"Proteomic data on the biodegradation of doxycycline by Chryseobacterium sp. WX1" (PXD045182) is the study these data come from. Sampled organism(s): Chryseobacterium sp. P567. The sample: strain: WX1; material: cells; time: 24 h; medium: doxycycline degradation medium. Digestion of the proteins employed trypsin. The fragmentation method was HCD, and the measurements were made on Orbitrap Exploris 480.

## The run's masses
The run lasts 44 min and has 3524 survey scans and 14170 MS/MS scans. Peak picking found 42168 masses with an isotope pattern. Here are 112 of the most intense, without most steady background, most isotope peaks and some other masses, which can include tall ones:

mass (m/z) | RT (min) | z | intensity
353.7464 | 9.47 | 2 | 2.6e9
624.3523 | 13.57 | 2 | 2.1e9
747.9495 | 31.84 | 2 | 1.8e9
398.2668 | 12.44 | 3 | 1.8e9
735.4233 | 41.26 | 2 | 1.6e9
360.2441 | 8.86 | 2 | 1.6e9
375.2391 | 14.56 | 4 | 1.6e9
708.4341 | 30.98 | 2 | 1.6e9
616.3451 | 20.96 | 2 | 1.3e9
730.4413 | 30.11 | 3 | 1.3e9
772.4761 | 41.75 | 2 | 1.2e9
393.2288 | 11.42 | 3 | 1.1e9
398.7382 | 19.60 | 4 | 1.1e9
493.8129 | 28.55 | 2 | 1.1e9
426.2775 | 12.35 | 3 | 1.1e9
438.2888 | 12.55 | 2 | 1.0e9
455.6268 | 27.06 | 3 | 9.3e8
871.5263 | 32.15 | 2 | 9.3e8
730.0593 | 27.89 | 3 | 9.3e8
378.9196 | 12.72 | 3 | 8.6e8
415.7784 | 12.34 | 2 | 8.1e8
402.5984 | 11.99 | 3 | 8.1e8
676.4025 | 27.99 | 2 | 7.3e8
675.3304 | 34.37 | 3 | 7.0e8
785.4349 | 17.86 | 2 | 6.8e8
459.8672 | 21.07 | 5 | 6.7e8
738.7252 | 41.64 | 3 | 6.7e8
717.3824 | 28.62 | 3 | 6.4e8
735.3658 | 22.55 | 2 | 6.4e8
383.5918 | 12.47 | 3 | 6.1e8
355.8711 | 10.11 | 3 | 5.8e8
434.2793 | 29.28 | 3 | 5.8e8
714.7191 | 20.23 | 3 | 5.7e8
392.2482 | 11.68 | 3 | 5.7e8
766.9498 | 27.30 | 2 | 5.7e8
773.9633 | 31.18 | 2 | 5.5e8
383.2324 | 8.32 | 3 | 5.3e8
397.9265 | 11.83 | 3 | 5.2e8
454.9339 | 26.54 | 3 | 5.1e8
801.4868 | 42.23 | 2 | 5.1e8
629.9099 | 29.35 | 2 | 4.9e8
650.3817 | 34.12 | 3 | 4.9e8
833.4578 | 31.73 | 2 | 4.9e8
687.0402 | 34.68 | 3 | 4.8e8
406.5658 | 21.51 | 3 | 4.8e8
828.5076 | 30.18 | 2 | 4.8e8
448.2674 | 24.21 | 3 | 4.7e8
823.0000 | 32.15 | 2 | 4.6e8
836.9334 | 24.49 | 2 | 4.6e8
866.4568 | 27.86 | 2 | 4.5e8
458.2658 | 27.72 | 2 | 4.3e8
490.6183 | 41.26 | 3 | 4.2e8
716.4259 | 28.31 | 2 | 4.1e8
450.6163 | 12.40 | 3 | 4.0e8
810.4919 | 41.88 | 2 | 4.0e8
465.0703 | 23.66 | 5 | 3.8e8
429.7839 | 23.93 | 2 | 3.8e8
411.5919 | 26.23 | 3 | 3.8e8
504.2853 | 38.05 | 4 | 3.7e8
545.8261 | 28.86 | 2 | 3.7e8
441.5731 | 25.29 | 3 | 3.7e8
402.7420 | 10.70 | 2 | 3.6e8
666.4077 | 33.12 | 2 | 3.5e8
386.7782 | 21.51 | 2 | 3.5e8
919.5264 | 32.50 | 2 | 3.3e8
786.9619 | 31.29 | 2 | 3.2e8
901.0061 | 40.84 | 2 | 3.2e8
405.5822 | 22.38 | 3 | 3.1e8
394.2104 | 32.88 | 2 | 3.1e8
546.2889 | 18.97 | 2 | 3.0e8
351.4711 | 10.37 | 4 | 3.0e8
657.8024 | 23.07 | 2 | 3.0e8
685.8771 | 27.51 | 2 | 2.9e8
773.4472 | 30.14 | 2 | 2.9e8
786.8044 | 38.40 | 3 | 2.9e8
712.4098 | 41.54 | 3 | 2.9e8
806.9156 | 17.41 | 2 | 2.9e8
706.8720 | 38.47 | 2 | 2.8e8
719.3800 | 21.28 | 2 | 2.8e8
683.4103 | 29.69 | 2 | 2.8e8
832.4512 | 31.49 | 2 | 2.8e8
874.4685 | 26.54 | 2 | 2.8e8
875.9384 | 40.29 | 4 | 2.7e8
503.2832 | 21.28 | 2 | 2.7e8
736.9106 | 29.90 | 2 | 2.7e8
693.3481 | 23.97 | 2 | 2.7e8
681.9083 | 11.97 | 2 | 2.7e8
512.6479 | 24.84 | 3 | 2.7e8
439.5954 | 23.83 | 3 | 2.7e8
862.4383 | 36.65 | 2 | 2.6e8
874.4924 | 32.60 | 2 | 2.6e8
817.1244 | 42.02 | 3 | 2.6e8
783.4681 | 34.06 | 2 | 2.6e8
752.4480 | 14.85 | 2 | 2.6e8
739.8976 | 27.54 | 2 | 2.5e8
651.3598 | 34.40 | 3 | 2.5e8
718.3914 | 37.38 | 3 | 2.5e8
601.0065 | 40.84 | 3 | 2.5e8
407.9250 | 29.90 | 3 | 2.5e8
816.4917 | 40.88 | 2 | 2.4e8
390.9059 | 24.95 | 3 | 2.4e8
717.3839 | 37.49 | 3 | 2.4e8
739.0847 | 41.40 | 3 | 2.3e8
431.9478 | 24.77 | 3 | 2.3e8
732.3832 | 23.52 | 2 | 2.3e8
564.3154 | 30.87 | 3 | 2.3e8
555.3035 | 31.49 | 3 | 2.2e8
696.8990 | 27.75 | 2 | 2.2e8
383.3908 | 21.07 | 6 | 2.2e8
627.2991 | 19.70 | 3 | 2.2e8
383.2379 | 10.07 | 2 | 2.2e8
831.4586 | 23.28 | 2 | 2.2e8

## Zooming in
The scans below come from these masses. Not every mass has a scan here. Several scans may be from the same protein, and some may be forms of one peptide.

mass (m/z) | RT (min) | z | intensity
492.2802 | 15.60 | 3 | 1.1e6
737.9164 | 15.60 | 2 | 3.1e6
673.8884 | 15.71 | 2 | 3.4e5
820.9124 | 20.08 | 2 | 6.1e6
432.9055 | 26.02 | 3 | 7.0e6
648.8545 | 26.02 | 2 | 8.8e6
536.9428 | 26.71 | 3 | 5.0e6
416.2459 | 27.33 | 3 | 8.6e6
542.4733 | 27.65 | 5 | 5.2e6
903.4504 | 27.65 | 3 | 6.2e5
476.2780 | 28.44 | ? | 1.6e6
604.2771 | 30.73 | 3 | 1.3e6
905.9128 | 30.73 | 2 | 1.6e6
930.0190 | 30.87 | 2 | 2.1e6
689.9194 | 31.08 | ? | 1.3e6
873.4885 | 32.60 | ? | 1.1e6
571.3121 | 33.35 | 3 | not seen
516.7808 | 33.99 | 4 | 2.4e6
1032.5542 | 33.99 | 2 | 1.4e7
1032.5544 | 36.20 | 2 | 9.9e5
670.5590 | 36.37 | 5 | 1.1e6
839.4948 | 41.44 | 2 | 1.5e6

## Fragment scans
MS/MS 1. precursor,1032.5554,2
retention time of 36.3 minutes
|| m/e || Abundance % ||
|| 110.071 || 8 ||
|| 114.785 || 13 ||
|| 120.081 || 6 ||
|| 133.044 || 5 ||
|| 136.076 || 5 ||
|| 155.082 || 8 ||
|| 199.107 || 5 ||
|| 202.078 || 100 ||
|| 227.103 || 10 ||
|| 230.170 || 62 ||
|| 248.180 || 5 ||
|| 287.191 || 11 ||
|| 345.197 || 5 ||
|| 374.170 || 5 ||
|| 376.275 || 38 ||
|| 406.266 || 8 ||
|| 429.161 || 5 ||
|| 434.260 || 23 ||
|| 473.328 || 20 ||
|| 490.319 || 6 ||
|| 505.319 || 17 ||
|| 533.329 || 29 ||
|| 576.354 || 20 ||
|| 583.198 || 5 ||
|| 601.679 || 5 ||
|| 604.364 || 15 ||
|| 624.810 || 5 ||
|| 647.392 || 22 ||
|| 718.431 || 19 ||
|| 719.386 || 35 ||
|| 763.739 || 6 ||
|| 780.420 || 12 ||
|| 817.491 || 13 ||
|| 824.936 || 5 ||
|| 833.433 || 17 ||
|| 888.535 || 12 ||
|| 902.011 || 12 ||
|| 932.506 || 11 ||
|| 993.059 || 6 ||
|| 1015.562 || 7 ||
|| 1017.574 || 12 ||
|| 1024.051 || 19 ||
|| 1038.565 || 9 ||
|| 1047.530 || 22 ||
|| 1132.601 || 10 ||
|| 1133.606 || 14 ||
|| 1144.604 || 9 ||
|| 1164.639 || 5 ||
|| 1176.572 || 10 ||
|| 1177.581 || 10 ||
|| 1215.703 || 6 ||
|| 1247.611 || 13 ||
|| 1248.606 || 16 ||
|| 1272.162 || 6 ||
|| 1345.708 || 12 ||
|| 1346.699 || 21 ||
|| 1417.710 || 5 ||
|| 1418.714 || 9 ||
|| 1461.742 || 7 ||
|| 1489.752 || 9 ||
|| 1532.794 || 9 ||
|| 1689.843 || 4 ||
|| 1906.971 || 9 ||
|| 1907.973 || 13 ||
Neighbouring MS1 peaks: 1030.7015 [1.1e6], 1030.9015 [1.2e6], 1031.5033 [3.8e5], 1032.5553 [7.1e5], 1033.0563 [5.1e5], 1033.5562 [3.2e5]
Peak annotations:
m/z 120.08: immonium F
m/z 230.17: tag ion
m/z 287.19: b1
m/z 376.28: y1
m/z 406.27: a2
m/z 434.26: b2
m/z 505.32: y2
m/z 533.33: b3
m/z 576.35: y3
m/z 604.36: b4
m/z 647.39: y4
m/z 718.43: y5
m/z 719.39: b5
m/z 817.49: y6
m/z 833.43: b6
m/z 888.54: y7
m/z 932.51: b7
m/z 1017.57: y8
m/z 1024.05: prec-NH3^2
m/z 1047.53: b8
m/z 1132.60: y9
m/z 1176.57: b9
m/z 1177.58: b9 M+1
m/z 1247.61: b10
m/z 1248.61: b10 M+1
m/z 1345.71: y11
m/z 1417.71: b12
m/z 1418.71: b12 M+1
Candidates, best first:
#1 (tmt)-GFVAN(deam)NVDEAVAAAEK(tmt) (confidence 0.99)
From: Succinate--CoA ligase [ADP-forming] subunit beta (sucC, A0A411DKH7, Chryseobacterium indologenes)

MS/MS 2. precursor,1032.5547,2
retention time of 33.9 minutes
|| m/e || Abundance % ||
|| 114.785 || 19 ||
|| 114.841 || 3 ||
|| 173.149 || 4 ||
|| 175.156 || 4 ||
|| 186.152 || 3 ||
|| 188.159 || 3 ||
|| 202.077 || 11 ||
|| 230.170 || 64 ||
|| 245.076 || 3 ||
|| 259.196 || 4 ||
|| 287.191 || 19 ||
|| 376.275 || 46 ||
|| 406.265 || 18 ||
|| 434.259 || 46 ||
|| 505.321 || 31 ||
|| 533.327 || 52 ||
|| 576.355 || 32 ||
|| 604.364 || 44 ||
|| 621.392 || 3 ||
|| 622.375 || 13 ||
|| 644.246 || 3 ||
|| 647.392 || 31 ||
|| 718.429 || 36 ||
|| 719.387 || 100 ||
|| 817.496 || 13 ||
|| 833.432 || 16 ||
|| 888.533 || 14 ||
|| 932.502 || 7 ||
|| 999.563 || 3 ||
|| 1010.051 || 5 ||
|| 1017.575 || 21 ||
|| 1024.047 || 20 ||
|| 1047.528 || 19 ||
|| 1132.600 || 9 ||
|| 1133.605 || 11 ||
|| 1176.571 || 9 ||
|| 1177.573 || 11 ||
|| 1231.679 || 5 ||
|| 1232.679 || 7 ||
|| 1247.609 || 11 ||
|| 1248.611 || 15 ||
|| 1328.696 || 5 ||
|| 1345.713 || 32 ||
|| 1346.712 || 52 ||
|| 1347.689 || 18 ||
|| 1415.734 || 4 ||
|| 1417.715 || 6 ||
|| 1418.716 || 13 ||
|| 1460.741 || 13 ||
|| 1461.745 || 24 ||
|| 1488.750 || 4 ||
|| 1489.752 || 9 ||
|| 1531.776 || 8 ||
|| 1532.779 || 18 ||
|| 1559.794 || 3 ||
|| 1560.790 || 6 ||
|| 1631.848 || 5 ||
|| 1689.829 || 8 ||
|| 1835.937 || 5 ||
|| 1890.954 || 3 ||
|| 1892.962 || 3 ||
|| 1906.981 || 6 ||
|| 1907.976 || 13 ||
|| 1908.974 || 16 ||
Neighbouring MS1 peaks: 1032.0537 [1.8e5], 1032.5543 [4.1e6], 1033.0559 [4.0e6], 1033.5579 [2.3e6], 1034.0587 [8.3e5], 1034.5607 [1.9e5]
Same precursor as scan 1, but 2 min earlier. Recurring here: that scan's y3, y4, y5, y6, y7, y8, y9 and y11.
Peak annotations:
m/z 230.17: tag ion
m/z 245.08: int DE
m/z 259.20: a1
m/z 287.19: b1
m/z 376.28: y1
m/z 406.27: a2
m/z 434.26: b2
m/z 505.32: y2
m/z 533.33: b3
m/z 576.36: y3
m/z 604.36: b4
m/z 647.39: y4
m/z 718.43: y5
m/z 719.39: b5
m/z 817.50: y6
m/z 833.43: b6
m/z 888.53: y7
m/z 932.50: b7
m/z 999.56: y8-H2O
m/z 1017.58: y8
m/z 1024.05: prec-NH3^2
m/z 1047.53: b8
m/z 1132.60: y9
m/z 1133.61: y9 M+1
m/z 1176.57: b9
m/z 1177.57: b9 M+1
m/z 1231.68: y10
m/z 1232.68: y10 M+1
m/z 1247.61: b10
m/z 1248.61: b10 M+1
m/z 1328.70: y11-NH3
m/z 1345.71: y11
m/z 1346.71: y11 M+1
m/z 1417.72: b12
m/z 1460.74: y12
m/z 1488.75: b13
m/z 1531.78: y13
m/z 1559.79: b14
Candidates, best first:
#1 (tmt)-GFVAN(deam)NVDEAVAAAEK(tmt) (confidence 0.99)
From: Succinate--CoA ligase [ADP-forming] subunit beta (sucC, A0A411DKH7, Chryseobacterium indologenes)

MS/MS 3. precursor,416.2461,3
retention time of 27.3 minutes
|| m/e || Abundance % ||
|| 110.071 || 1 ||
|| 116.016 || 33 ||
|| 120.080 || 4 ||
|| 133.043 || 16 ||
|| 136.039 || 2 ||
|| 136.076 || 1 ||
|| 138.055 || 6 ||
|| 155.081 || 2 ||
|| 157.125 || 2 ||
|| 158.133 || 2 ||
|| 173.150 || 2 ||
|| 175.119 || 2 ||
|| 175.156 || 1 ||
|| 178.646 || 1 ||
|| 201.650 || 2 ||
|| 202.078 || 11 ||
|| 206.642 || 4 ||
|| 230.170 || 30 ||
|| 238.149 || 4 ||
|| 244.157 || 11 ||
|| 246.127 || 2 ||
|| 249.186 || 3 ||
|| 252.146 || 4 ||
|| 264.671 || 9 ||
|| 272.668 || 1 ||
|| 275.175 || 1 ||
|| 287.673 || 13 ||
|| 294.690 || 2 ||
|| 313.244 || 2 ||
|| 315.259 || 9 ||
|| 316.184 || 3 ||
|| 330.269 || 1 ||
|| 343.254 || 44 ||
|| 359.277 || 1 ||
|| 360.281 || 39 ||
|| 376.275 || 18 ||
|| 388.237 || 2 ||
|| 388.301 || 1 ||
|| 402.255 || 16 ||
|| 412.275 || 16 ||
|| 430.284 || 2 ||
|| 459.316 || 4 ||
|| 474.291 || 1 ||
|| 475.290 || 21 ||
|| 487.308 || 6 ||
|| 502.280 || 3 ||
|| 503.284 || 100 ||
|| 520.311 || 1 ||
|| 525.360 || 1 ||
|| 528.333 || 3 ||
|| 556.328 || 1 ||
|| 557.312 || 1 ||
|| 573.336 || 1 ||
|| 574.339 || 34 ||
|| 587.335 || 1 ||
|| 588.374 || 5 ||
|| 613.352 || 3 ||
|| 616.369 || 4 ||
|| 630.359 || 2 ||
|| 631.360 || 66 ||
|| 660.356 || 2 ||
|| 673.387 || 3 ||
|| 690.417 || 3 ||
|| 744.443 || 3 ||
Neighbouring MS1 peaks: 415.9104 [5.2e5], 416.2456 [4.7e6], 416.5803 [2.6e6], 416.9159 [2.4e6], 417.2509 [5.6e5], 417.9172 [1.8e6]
Peak annotations:
m/z 133.04: immonium C(cam)
m/z 230.17: tag ion
m/z 287.67: y3^2
m/z 315.26: a1
m/z 316.18: y4^2
m/z 343.25: b1
m/z 376.28: y1
m/z 459.32: y2
m/z 475.29: a2
m/z 503.28: b2
m/z 556.33: y3-H2O
m/z 557.31: y3-NH3
m/z 574.34: y3
m/z 588.37: a3
m/z 613.35: y4-H2O
m/z 616.37: b3
m/z 631.36: y4
m/z 673.39: b4
m/z 744.44: y5
Candidates, best first:
#1 (tmt)-LC(cam)IGDT(-h2o)K(tmt) (confidence 0.80)
#2 (tmt)-LC(cam)IGD(-h2o)TK(tmt) (confidence 0.10)
Localization is not certain.
From: a variant or close relative of Glutamate synthase (AOB46_16215, A0A0N1KRS4, Chryseobacterium indologenes)

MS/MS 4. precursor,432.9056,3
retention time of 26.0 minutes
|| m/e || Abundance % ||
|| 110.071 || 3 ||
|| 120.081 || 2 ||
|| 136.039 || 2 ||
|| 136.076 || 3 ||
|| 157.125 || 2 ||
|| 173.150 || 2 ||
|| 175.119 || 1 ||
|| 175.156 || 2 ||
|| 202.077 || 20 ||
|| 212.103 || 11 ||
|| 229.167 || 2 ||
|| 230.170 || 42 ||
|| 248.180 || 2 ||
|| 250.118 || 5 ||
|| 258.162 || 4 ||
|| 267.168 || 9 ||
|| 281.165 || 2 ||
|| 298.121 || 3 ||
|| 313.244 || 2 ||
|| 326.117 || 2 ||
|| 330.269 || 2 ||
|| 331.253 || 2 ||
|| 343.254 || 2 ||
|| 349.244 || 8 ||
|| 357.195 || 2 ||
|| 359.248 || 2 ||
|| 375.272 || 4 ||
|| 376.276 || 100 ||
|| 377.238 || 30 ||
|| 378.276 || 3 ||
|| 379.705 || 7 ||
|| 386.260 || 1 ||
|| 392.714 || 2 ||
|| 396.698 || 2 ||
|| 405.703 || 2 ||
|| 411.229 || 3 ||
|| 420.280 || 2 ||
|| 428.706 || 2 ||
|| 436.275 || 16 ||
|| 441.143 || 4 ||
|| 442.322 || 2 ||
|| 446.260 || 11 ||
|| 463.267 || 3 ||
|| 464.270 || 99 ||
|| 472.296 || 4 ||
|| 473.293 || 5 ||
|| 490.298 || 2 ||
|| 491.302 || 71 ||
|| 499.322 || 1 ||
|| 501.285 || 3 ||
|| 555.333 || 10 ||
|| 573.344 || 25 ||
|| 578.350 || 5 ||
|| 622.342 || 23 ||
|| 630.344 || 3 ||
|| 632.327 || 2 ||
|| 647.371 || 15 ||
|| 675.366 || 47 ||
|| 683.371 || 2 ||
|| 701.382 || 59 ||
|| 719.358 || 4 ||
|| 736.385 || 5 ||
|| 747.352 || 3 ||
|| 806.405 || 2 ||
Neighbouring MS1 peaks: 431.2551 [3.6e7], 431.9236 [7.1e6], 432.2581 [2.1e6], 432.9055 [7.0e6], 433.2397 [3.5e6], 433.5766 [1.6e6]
Peak annotations:
m/z 120.08: immonium F
m/z 212.10: int PN
m/z 230.17: tag ion
m/z 349.24: a1
m/z 359.25: y1-NH3
m/z 376.28: y1
m/z 377.24: b1
m/z 436.28: a2
m/z 446.26: b2-H2O
m/z 464.27: b2
m/z 473.29: y2-H2O
m/z 491.30: y2
m/z 622.34: y3
m/z 647.37: a4
m/z 675.37: b4
m/z 719.36: y4-NH3
m/z 736.39: y4
m/z 806.41: b5
Candidates, best first:
#1 (tmt)-FSPNMDK(tmt) (confidence 0.95)
From: Succinate--CoA ligase [ADP-forming] subunit beta (sucC, A0A411DKH7, Chryseobacterium indologenes)

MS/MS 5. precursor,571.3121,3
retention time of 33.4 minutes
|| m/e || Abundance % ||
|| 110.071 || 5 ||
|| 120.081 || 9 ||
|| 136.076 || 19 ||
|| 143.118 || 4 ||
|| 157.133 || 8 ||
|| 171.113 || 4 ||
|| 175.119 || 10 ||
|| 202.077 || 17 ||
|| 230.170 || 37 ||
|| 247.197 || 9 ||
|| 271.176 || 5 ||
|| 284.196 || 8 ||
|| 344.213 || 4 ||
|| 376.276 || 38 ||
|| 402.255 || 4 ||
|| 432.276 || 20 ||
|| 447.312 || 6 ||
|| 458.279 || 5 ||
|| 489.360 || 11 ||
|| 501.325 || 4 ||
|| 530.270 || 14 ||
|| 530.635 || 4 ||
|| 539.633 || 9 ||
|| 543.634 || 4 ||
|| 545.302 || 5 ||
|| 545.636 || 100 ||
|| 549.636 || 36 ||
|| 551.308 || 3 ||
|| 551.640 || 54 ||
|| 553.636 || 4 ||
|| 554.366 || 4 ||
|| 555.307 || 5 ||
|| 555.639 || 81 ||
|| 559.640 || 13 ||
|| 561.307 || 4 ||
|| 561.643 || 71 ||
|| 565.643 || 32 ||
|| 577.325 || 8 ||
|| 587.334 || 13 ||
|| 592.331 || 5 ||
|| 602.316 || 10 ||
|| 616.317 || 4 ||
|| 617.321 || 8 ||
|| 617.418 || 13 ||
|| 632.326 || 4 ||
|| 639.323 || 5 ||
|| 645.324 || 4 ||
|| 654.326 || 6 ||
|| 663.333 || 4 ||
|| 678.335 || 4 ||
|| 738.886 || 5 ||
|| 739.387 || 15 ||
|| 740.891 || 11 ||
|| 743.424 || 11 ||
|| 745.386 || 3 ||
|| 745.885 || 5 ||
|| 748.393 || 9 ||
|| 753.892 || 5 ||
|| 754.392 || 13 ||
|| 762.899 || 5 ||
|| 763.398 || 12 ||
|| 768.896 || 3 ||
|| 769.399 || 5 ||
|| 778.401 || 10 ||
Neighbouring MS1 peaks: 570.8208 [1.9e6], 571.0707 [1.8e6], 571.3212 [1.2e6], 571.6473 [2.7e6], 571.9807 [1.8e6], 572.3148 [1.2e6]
Peak annotations: none
Candidates, best first: unassigned

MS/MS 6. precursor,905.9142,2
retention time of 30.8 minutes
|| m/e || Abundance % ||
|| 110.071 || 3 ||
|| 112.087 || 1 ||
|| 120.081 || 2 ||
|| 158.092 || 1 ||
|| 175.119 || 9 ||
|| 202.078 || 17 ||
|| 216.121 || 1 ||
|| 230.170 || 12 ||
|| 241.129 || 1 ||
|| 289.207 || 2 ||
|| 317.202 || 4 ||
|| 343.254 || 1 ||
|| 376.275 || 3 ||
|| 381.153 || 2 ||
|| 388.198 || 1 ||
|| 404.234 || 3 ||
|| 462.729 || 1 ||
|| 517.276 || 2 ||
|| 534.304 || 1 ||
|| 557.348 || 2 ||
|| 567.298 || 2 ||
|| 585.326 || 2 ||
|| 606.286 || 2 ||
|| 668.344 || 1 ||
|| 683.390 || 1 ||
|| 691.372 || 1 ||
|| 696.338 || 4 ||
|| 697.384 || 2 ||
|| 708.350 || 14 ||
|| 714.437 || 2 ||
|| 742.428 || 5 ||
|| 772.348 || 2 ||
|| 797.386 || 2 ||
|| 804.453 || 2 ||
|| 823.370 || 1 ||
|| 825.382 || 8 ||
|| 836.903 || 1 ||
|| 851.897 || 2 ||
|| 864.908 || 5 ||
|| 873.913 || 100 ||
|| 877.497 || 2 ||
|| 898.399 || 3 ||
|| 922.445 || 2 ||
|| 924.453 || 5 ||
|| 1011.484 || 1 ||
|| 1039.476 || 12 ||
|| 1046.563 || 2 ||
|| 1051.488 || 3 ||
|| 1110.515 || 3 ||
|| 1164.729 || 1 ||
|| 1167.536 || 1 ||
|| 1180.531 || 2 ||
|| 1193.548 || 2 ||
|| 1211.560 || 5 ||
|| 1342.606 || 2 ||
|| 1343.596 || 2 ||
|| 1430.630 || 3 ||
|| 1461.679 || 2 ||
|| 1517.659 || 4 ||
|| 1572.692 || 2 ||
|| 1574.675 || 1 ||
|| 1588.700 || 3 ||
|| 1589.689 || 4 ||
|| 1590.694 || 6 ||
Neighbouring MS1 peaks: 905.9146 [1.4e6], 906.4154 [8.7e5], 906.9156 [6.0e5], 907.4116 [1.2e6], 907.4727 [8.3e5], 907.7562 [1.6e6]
Peak annotations:
m/z 112.09: immonium R-NH3
m/z 120.08: immonium F
m/z 158.09: y1-NH3
m/z 175.12: y1
m/z 230.17: tag ion
m/z 289.21: a1
m/z 317.20: b1
m/z 404.23: b2
m/z 567.30: b3
m/z 668.34: a4
m/z 696.34: b4
m/z 708.35: y6-CH4SO
m/z 772.35: y6
m/z 797.39: a5
m/z 825.38: b5
m/z 873.91: prec-CH4SO^2
m/z 922.45: y8-CH4SO
m/z 924.45: b6
m/z 1011.48: a7
m/z 1039.48: b7
m/z 1051.49: y9-CH4SO
m/z 1110.52: b8
m/z 1180.53: y10-CH4SO
m/z 1193.55: b9-H2O
m/z 1211.56: b9
m/z 1342.61: b10
m/z 1343.60: y11-CH4SO
m/z 1430.63: y12-CH4SO
Candidates, best first:
#1 (tmt)-SSYEEVDATMFM(ox)R (confidence 0.85)
#2 (tmt)-SSYEEVDATM(ox)FMR (confidence 0.15)
Localization is not certain.
From: Glutamate synthase (AOB46_16215, A0A0N1KRS4, Chryseobacterium indologenes)

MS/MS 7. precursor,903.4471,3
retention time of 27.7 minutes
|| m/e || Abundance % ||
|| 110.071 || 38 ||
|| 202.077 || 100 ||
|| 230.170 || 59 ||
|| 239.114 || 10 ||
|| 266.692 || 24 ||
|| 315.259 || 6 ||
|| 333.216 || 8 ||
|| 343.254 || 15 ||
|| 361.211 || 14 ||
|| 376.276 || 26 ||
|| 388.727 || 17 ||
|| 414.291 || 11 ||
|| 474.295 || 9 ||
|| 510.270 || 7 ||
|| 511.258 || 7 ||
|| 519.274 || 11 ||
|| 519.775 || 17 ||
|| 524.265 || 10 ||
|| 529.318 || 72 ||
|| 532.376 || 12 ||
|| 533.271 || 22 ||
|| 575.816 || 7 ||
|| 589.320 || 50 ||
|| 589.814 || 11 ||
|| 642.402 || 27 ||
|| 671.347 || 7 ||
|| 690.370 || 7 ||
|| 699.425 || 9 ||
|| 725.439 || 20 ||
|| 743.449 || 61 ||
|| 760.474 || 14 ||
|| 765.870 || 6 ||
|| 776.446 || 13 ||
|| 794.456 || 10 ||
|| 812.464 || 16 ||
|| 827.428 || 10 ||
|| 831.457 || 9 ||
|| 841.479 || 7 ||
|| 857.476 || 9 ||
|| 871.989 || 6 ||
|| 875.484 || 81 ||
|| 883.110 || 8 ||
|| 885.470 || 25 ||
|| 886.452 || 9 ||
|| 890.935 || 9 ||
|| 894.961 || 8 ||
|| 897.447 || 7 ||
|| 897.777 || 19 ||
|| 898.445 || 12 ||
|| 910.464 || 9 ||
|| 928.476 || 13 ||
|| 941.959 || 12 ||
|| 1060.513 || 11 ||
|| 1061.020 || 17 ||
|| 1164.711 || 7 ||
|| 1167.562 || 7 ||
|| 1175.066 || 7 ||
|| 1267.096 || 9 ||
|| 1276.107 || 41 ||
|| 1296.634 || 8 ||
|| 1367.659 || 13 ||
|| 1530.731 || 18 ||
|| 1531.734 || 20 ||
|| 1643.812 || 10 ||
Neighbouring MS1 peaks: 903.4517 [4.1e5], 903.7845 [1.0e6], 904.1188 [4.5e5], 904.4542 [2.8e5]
Peak annotations:
m/z 110.07: immonium H
m/z 230.17: tag ion
m/z 266.69: y2^2
m/z 333.22: a1
m/z 361.21: b1
m/z 376.28: y1
m/z 388.73: y4^2
m/z 474.30: b2
m/z 511.26: y6-NH3^2
m/z 519.78: y6^2
m/z 524.27: b7-H2O^2
m/z 532.38: y2
m/z 533.27: b7^2
m/z 589.32: b3
m/z 589.81: b8^2
m/z 671.35: b9^2
m/z 690.37: b4
m/z 765.87: y10^2
m/z 776.45: y4
m/z 827.43: b5
m/z 890.94: y12^2
m/z 897.45: prec-H2O^3
m/z 897.78: prec-NH3^3
m/z 910.46: b6-H2O
m/z 928.48: b6
m/z 1060.51: y15^2
m/z 1061.02: y15^2 M+1
m/z 1296.63: y8
m/z 1367.66: y9
m/z 1530.73: y10
m/z 1531.73: y10 M+1
m/z 1643.81: y11
Candidates, best first:
#1 (tmt)-MIDTHTHLYAEEFDEDRK(tmt) (confidence 0.99)
From: TatD family deoxyribonuclease (EU348_16930, A0A411DQW3, Chryseobacterium indologenes)

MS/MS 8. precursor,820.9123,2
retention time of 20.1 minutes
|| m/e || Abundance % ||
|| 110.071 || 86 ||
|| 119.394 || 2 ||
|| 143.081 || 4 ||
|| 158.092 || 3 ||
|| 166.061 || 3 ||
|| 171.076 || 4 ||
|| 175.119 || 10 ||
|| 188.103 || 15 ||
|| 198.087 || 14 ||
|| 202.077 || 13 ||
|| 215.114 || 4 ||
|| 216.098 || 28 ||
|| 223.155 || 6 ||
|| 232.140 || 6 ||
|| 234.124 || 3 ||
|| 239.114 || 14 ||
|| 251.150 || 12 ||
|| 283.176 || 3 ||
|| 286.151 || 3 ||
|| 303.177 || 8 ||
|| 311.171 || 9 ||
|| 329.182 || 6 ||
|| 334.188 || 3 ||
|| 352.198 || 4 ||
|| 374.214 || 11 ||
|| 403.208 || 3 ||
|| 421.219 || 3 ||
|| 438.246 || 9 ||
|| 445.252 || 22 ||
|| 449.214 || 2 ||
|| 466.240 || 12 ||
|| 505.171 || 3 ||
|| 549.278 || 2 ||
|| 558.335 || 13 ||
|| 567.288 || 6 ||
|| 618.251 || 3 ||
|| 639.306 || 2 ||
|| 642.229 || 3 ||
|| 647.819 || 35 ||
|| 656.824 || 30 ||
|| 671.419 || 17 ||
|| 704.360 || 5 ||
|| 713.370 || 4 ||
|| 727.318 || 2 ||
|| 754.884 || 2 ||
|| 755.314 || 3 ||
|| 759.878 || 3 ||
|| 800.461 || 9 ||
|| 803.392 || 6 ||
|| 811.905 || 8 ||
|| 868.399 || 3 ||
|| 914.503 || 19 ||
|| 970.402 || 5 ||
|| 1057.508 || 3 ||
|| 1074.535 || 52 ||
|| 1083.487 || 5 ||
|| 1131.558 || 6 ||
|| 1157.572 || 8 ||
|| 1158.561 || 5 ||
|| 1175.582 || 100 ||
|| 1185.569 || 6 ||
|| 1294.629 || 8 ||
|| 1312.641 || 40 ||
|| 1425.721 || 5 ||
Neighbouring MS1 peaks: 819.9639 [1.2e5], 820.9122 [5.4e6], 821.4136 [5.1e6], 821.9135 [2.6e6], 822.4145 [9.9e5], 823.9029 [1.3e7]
Peak annotations:
m/z 110.07: immonium H
m/z 143.08: int AA
m/z 158.09: y1-NH3
m/z 175.12: y1
m/z 188.10: a2
m/z 198.09: b2-H2O
m/z 215.11: y2-NH3
m/z 216.10: b2
m/z 223.16: int LH-CO
m/z 232.14: y2
m/z 239.11: int HT
m/z 251.15: int LH
m/z 286.15: y3-NH3
m/z 303.18: y3
m/z 311.17: b3-H2O
m/z 329.18: b3
m/z 334.19: int TLH-H2O
m/z 352.20: int TLH
m/z 374.21: y4
m/z 438.25: a4
m/z 445.25: y5
m/z 449.21: b4-NH3
m/z 466.24: b4
m/z 505.17: int TC(cam)NE
m/z 549.28: b5-H2O
m/z 558.34: y6
m/z 567.29: b5
m/z 647.82: y12-H2O^2
m/z 656.82: y12^2
m/z 671.42: y7
m/z 704.36: y13-H2O^2
m/z 713.37: y13^2
m/z 727.32: b6
m/z 754.88: y14-H2O^2
m/z 800.46: y8
m/z 811.91: prec-H2O^2
m/z 914.50: y9
m/z 970.40: b8
m/z 1057.51: y10-NH3
m/z 1074.54: y10
m/z 1083.49: b9
m/z 1157.57: y11-H2O
m/z 1158.56: y11-NH3
m/z 1175.58: y11
m/z 1294.63: y12-H2O
m/z 1312.64: y12
m/z 1425.72: y13
Candidates, best first:
#1 NTLHTC(cam)NELIAAAGR (confidence 0.99)
From: Glutamate synthase (AOB46_16215, A0A0N1KRS4, Chryseobacterium indologenes)

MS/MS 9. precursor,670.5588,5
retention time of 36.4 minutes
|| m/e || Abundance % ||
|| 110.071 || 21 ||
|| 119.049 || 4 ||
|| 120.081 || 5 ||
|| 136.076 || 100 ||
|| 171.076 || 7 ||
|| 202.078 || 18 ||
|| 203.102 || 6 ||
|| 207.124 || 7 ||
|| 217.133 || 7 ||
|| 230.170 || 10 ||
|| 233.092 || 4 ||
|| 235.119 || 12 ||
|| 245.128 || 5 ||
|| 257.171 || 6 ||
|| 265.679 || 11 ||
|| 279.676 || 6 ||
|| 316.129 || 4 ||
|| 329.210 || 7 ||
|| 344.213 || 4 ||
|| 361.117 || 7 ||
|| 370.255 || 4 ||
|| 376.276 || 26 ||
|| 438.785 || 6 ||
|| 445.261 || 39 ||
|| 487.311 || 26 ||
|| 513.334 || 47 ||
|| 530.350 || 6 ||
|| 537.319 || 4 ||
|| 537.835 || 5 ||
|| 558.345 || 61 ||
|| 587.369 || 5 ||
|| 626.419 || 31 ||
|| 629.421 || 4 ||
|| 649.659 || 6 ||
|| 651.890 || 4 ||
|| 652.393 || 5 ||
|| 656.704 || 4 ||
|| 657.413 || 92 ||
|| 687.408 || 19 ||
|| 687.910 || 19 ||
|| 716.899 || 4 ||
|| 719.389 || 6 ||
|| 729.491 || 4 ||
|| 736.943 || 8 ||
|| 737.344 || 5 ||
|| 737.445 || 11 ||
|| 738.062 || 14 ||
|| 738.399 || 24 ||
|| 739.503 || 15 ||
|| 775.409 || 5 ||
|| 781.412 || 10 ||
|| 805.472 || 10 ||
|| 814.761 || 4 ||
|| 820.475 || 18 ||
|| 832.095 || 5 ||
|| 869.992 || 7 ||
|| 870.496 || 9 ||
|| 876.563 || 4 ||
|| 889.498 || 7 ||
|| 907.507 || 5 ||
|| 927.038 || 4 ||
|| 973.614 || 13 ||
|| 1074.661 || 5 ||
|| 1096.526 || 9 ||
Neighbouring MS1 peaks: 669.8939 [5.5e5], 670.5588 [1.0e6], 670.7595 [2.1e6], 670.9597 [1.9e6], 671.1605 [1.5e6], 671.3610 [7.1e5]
Peak annotations:
m/z 110.07: immonium H
m/z 136.08: immonium Y
m/z 207.12: int PH-CO
m/z 230.17: tag ion
m/z 235.12: int PH
m/z 257.17: y2^2
m/z 344.21: b1
m/z 361.12: int GGMD
m/z 370.26: y4^2
m/z 376.28: y1
m/z 438.79: y5^2
m/z 445.26: b2
m/z 487.31: y6^2
m/z 513.33: y2
m/z 530.35: a3
m/z 537.32: y12^3
m/z 537.84: y7^2
m/z 558.35: b3
m/z 587.37: y8^2
m/z 626.42: y3
m/z 629.42: a4
m/z 651.89: y9^2
m/z 652.39: y9^2 M+1
m/z 657.41: b4
m/z 687.41: y10^2
m/z 687.91: y10^2 M+1
m/z 736.94: y11^2
m/z 737.45: y11^2 M+1
m/z 738.06: y18^3
m/z 738.40: y18^3 M+1
m/z 739.50: y4
m/z 805.47: y12^2
m/z 814.76: y20^3
m/z 820.48: b5
m/z 869.99: y13^2
m/z 870.50: y13^2 M+1
m/z 876.56: y5
m/z 889.50: b6-H2O
m/z 907.51: b6
m/z 973.61: y6
m/z 1074.66: y7
Candidates, best first:
#1 (tmt)-NTIVYSTEGGMDIEHVAEVTPHLIHK(tmt) (confidence 0.99)
From: Succinate--CoA ligase [ADP-forming] subunit beta (sucC, A0A411DKH7, Chryseobacterium indologenes)

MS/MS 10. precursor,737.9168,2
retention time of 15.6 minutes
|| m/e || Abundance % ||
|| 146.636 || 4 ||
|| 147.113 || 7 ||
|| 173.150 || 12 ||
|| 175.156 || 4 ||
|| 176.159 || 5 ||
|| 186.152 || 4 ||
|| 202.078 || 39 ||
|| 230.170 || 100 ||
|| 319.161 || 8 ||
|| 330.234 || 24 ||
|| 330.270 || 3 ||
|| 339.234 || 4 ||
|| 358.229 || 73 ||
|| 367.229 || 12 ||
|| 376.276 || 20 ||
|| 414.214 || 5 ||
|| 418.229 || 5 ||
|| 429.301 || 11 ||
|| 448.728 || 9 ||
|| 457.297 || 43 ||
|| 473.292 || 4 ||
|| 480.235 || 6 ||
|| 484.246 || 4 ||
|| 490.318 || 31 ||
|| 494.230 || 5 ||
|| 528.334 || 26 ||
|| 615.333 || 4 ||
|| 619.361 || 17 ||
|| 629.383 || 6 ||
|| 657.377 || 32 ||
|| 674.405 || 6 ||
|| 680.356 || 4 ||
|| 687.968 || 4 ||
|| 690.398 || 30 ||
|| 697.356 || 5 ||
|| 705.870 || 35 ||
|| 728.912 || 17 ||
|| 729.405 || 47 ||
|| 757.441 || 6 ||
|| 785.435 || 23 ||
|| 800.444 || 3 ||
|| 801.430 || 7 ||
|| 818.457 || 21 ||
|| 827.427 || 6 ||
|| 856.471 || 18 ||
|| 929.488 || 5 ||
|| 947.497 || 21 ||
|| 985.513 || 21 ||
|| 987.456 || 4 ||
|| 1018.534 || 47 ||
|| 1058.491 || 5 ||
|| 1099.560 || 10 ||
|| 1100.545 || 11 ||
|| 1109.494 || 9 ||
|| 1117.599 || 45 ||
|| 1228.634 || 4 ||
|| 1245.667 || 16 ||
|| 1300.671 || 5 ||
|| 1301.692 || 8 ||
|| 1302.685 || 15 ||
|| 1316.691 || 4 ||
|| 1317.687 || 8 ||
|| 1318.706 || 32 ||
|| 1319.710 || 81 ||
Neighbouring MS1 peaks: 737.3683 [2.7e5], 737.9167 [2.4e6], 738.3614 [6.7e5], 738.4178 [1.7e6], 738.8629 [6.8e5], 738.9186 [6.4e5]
Peak annotations:
m/z 230.17: tag ion
m/z 330.23: a1
m/z 358.23: b1
m/z 376.28: y1
m/z 429.30: a2
m/z 457.30: b2
m/z 473.29: y2-NH3
m/z 490.32: y2
m/z 528.33: b3
m/z 619.36: y3
m/z 629.38: a4
m/z 657.38: b4
m/z 690.40: y4
m/z 728.91: prec-H2O^2
m/z 729.41: prec-NH3^2
m/z 757.44: a5
m/z 785.44: b5
m/z 800.44: y5-H2O
m/z 801.43: y5-NH3
m/z 818.46: y5
m/z 856.47: b6
m/z 929.49: y6-H2O
m/z 947.50: y6
m/z 985.51: b7
m/z 1018.53: y7
m/z 1099.56: b8
m/z 1117.60: y8
Candidates, best first:
#1 (tmt)-QVAEQAENK(tmt) (confidence 0.99)
From: DUF937 domain-containing protein (EU348_02055, A0A411DI01, Chryseobacterium indologenes)

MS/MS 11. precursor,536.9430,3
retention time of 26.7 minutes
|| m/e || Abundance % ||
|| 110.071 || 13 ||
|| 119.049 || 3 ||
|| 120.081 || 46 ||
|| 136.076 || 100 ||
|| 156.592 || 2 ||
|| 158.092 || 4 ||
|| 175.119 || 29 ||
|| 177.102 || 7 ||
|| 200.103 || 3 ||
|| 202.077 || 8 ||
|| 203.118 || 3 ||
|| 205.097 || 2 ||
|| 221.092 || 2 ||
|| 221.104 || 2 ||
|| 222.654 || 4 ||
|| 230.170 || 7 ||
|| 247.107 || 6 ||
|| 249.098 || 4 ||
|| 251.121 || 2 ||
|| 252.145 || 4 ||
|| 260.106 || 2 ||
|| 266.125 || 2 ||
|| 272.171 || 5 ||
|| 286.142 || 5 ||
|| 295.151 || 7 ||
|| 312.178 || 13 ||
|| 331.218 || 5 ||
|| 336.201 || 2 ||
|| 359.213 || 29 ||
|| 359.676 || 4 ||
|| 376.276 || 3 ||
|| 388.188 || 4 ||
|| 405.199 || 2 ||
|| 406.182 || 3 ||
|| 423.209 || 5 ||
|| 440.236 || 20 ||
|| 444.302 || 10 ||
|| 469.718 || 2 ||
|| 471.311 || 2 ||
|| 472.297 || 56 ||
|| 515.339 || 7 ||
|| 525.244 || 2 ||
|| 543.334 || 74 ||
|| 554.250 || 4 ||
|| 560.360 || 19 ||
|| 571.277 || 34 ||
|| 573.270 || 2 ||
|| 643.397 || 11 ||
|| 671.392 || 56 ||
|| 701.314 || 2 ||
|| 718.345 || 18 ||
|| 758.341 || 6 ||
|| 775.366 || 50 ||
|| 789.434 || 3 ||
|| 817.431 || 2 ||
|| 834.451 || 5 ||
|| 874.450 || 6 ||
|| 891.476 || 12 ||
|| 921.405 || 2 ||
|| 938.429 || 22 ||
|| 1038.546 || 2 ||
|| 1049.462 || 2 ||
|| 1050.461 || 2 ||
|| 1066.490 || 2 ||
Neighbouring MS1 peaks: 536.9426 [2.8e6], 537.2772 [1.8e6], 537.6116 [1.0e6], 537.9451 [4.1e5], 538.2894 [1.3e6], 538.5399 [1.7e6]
Peak annotations:
m/z 110.07: immonium H
m/z 120.08: immonium F
m/z 136.08: immonium Y
m/z 156.59: y2^2
m/z 158.09: y1-NH3
m/z 175.12: y1
m/z 177.10: int GF-CO
m/z 200.10: int AQ
m/z 205.10: int GF
m/z 221.09: int YG
m/z 230.17: tag ion
m/z 260.11: int MQ
m/z 266.13: int QH
m/z 286.14: y4^2
m/z 295.15: y2-NH3
m/z 312.18: y2
m/z 331.22: a1
m/z 359.21: b1
m/z 359.68: y5^2
m/z 388.19: y6^2
m/z 423.21: y3-NH3
m/z 440.24: y3
m/z 444.30: a2
m/z 469.72: y7^2
m/z 472.30: b2
m/z 515.34: a3
m/z 543.33: b3
m/z 554.25: y4-NH3
m/z 571.28: y4
m/z 643.40: a4
m/z 671.39: b4
m/z 701.31: y5-NH3
m/z 718.35: y5
m/z 758.34: y6-NH3
m/z 775.37: y6
m/z 817.43: b5-NH3
m/z 834.45: b5
m/z 874.45: b6-NH3
m/z 891.48: b6
m/z 921.41: y7-NH3
m/z 938.43: y7
m/z 1038.55: b7
m/z 1049.46: y8-NH3
m/z 1050.46: y8-NH3 M+1
m/z 1066.49: y8
Candidates, best first:
#1 (tmt)-EIAQYGFMQHR (confidence 0.99)
From: HTH luxR-type domain-containing protein (EU348_01135, A0A411DHK5, Chryseobacterium indologenes)

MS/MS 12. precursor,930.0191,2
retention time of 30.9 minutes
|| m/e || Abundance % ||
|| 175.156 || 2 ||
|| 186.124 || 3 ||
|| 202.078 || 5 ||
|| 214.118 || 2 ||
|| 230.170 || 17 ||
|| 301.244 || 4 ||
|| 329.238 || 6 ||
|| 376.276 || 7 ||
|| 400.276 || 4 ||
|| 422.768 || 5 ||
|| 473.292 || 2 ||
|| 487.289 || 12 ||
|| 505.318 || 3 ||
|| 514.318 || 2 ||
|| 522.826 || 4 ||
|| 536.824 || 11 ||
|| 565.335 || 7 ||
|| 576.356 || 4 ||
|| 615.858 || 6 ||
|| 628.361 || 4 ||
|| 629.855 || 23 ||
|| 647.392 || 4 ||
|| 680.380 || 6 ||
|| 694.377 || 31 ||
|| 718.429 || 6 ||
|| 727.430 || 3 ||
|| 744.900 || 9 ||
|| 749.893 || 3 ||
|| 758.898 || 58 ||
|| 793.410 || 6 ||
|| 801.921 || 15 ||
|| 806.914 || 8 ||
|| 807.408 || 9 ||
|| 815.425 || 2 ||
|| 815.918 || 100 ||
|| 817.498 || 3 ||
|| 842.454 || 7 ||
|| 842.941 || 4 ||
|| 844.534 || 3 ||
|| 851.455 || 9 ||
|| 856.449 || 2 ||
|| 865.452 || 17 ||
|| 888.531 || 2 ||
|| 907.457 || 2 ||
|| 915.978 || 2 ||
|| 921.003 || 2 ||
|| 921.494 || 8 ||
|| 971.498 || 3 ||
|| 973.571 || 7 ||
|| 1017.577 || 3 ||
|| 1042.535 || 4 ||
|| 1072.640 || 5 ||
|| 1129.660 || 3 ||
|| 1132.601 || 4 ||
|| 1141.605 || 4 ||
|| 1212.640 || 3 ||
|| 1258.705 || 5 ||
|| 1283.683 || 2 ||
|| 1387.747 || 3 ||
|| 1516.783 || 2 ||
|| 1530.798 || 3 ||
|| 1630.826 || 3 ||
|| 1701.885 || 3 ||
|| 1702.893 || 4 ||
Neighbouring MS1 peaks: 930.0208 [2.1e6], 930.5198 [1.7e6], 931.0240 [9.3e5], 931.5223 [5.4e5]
Compared with scan 2, this peptide measures about 205.07 Da lighter. Shared peaks include that scan's y2, y3, y4, y5, y6, y7, y8 and y9. Moved by the same mass: that scan's b5 to 514.32 (b3 here), b6 to 628.36 (b4 here), b7 to 727.43 (b5 here), b8 to 842.45 (b6 here), b9 to 971.50 (b7 here).
Peak annotations:
m/z 230.17: tag ion
m/z 301.24: a1
m/z 329.24: b1
m/z 376.28: y1
m/z 400.28: b2
m/z 505.32: y2
m/z 514.32: b3
m/z 576.36: y3
m/z 628.36: b4
m/z 647.39: y4
m/z 718.43: y5
m/z 727.43: b5
m/z 817.50: y6
m/z 842.45: b6
m/z 888.53: y7
m/z 921.00: prec-H2O^2
m/z 971.50: b7
m/z 1017.58: y8
m/z 1042.54: b8
m/z 1132.60: y9
m/z 1141.61: b9
m/z 1212.64: b10
m/z 1283.68: b11
m/z 1530.80: y13
Candidates, best first:
#1 (tmt)-VANNVDEAVAAAEK(tmt) (confidence 0.99)
From: Succinate--CoA ligase [ADP-forming] subunit beta (sucC, A0A411DKH7, Chryseobacterium indologenes)

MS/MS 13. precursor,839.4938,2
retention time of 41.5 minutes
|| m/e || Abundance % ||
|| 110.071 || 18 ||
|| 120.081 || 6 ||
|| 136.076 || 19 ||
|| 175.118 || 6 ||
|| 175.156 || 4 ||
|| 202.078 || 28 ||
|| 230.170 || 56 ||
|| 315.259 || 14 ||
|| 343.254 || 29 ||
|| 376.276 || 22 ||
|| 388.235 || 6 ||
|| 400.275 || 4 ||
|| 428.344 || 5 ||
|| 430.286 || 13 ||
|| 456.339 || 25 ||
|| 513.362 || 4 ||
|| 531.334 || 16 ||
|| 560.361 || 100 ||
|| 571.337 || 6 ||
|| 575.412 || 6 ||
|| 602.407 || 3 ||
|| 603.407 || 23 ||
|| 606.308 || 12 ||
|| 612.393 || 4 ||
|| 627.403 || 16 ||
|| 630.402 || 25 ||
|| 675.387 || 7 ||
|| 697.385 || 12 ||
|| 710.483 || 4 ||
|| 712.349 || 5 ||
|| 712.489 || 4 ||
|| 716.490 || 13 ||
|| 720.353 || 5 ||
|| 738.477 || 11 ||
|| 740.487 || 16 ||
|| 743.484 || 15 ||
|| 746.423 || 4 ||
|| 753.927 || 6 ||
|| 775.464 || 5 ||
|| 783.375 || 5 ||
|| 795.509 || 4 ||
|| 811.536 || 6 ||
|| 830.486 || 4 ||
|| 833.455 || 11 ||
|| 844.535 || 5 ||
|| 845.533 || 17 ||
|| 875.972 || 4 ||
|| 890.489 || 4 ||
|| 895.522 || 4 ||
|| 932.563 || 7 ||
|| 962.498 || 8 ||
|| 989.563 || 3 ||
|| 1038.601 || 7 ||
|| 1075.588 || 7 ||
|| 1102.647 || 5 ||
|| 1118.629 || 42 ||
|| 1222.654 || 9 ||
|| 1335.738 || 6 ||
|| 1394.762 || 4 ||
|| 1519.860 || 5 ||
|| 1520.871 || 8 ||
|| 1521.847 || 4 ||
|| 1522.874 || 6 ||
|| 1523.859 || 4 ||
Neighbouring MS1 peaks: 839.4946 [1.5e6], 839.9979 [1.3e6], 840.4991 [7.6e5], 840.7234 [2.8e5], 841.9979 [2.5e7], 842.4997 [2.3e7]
Peak annotations:
m/z 120.08: immonium F
m/z 230.17: tag ion
m/z 315.26: a1
m/z 343.25: b1
m/z 376.28: y1
m/z 428.34: a2
m/z 456.34: b2
m/z 560.36: y3
m/z 575.41: a3
m/z 603.41: b3
m/z 675.39: y4
m/z 716.49: b4
m/z 746.42: y5
m/z 830.49: prec-H2O^2
m/z 833.46: y6
m/z 845.53: b5
m/z 932.56: b6
m/z 962.50: y7
m/z 1075.59: y8
m/z 1118.63: b8
m/z 1222.65: y9
m/z 1335.74: y10
Candidates, best first:
#1 (tmt)-LLFLESADPSK(tmt) (confidence 0.99)
From: ATP-dependent Clp protease proteolytic subunit (clpP, A0A0N0ZYY9, Chryseobacterium indologenes)

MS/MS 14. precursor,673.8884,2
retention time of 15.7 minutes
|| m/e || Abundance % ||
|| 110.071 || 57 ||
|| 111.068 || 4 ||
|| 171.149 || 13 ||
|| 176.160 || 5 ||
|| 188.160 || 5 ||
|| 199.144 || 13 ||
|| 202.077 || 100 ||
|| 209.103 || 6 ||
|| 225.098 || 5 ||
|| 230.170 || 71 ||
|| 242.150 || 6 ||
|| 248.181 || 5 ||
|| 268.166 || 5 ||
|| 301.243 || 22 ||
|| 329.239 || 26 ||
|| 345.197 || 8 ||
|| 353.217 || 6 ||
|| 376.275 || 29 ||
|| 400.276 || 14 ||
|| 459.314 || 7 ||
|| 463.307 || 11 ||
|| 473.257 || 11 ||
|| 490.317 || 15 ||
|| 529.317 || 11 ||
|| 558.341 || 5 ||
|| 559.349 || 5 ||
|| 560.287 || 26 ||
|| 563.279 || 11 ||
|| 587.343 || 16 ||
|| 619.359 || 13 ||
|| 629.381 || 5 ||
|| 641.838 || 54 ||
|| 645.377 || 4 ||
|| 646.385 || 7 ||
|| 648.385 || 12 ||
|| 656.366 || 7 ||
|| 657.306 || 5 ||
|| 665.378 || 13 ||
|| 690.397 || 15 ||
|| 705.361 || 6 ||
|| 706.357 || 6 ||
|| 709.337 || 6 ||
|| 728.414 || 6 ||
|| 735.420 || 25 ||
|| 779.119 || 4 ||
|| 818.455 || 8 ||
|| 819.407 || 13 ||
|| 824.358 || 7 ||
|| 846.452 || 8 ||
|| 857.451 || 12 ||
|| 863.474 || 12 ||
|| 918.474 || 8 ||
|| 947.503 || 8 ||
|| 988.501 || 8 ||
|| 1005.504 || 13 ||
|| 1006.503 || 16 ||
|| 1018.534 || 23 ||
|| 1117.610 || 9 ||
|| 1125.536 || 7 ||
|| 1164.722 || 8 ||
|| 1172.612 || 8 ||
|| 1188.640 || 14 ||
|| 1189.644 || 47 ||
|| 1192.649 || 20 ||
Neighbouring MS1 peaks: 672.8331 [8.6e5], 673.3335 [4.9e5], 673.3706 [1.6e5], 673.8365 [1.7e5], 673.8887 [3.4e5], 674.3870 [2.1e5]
Compared with scan 10, this peptide measures about 128.06 Da lighter. The peaks in common include that scan's y1, y2, y3, y4, y5, y6 and y7. Shifted by that mass: scan 10's b2 to 329.24 (b1 here), b3 to 400.28 (b2 here), b4 to 529.32 (b3 here), b6 to 728.41 (b5 here), b7 to 857.45 (b6 here).
Peak annotations:
m/z 230.17: tag ion
m/z 301.24: a1
m/z 329.24: b1
m/z 376.28: y1
m/z 400.28: b2
m/z 490.32: y2
m/z 529.32: b3
m/z 619.36: y3
m/z 665.38: prec-NH3^2
m/z 690.40: y4
m/z 728.41: b5
m/z 818.46: y5
m/z 857.45: b6
m/z 947.50: y6
m/z 1018.53: y7
Candidates, best first:
#1 (tmt)-VAEQAENK(tmt) (confidence 0.99)
From: DUF937 domain-containing protein (EU348_02055, A0A411DI01, Chryseobacterium indologenes)

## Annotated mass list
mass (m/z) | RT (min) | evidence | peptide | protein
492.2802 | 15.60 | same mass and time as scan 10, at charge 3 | (tmt)-QVAEQAENK(tmt) | DUF937 domain-containing protein (A0A411DI01)
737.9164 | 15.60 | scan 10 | (tmt)-QVAEQAENK(tmt) | DUF937 domain-containing protein (A0A411DI01)
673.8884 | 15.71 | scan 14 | (tmt)-VAEQAENK(tmt) | DUF937 domain-containing protein (A0A411DI01)
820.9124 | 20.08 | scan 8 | NTLHTC(cam)NELIAAAGR | Glutamate synthase (A0A0N1KRS4)
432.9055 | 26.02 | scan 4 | (tmt)-FSPNMDK(tmt) | sucC
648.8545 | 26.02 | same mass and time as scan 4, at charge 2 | (tmt)-FSPNMDK(tmt) | sucC
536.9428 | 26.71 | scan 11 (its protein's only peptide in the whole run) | (tmt)-EIAQYGFMQHR | HTH luxR-type domain-containing protein (A0A411DHK5) (rests on one peptide)
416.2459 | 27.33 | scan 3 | (tmt)-LC(cam)IGDT(-h2o)K(tmt) (site uncertain) | a variant or close relative of Glutamate synthase (A0A0N1KRS4)
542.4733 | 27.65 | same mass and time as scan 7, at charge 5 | (tmt)-MIDTHTHLYAEEFDEDRK(tmt) | TatD family deoxyribonuclease (A0A411DQW3)
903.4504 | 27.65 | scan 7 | (tmt)-MIDTHTHLYAEEFDEDRK(tmt) | TatD family deoxyribonuclease (A0A411DQW3)
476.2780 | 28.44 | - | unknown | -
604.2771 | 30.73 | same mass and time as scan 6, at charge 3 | (tmt)-SSYEEVDATMFM(ox)R (site uncertain) | Glutamate synthase (A0A0N1KRS4)
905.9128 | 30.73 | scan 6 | (tmt)-SSYEEVDATMFM(ox)R (site uncertain) | Glutamate synthase (A0A0N1KRS4)
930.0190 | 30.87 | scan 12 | (tmt)-VANNVDEAVAAAEK(tmt) | sucC
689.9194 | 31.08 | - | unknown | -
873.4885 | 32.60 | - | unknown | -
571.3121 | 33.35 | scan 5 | unknown | -
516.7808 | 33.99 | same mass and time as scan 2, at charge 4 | (tmt)-GFVAN(deam)NVDEAVAAAEK(tmt) | sucC
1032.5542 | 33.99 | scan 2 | (tmt)-GFVAN(deam)NVDEAVAAAEK(tmt) | sucC
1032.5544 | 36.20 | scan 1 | (tmt)-GFVAN(deam)NVDEAVAAAEK(tmt) | sucC
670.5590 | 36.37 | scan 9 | (tmt)-NTIVYSTEGGMDIEHVAEVTPHLIHK(tmt) | sucC
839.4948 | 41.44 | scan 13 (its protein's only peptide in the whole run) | (tmt)-LLFLESADPSK(tmt) | clpP (rests on one peptide)

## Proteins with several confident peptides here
- Scans 1, 2, 4, 9 and 12: 4 peptides of Succinate--CoA ligase [ADP-forming] subunit beta (sucC, A0A411DKH7, Chryseobacterium indologenes). These scans cover residues 22-37, 66-72 and 130-155 of its 396 residues.
- Scans 3, 6 and 8: 3 peptides of Glutamate synthase (AOB46_16215, A0A0N1KRS4, Chryseobacterium indologenes) or of its close relatives.
- Scans 10 and 14: 2 peptides of DUF937 domain-containing protein (EU348_02055, A0A411DI01, Chryseobacterium indologenes). These scans cover residues 14-22 of its 218 residues.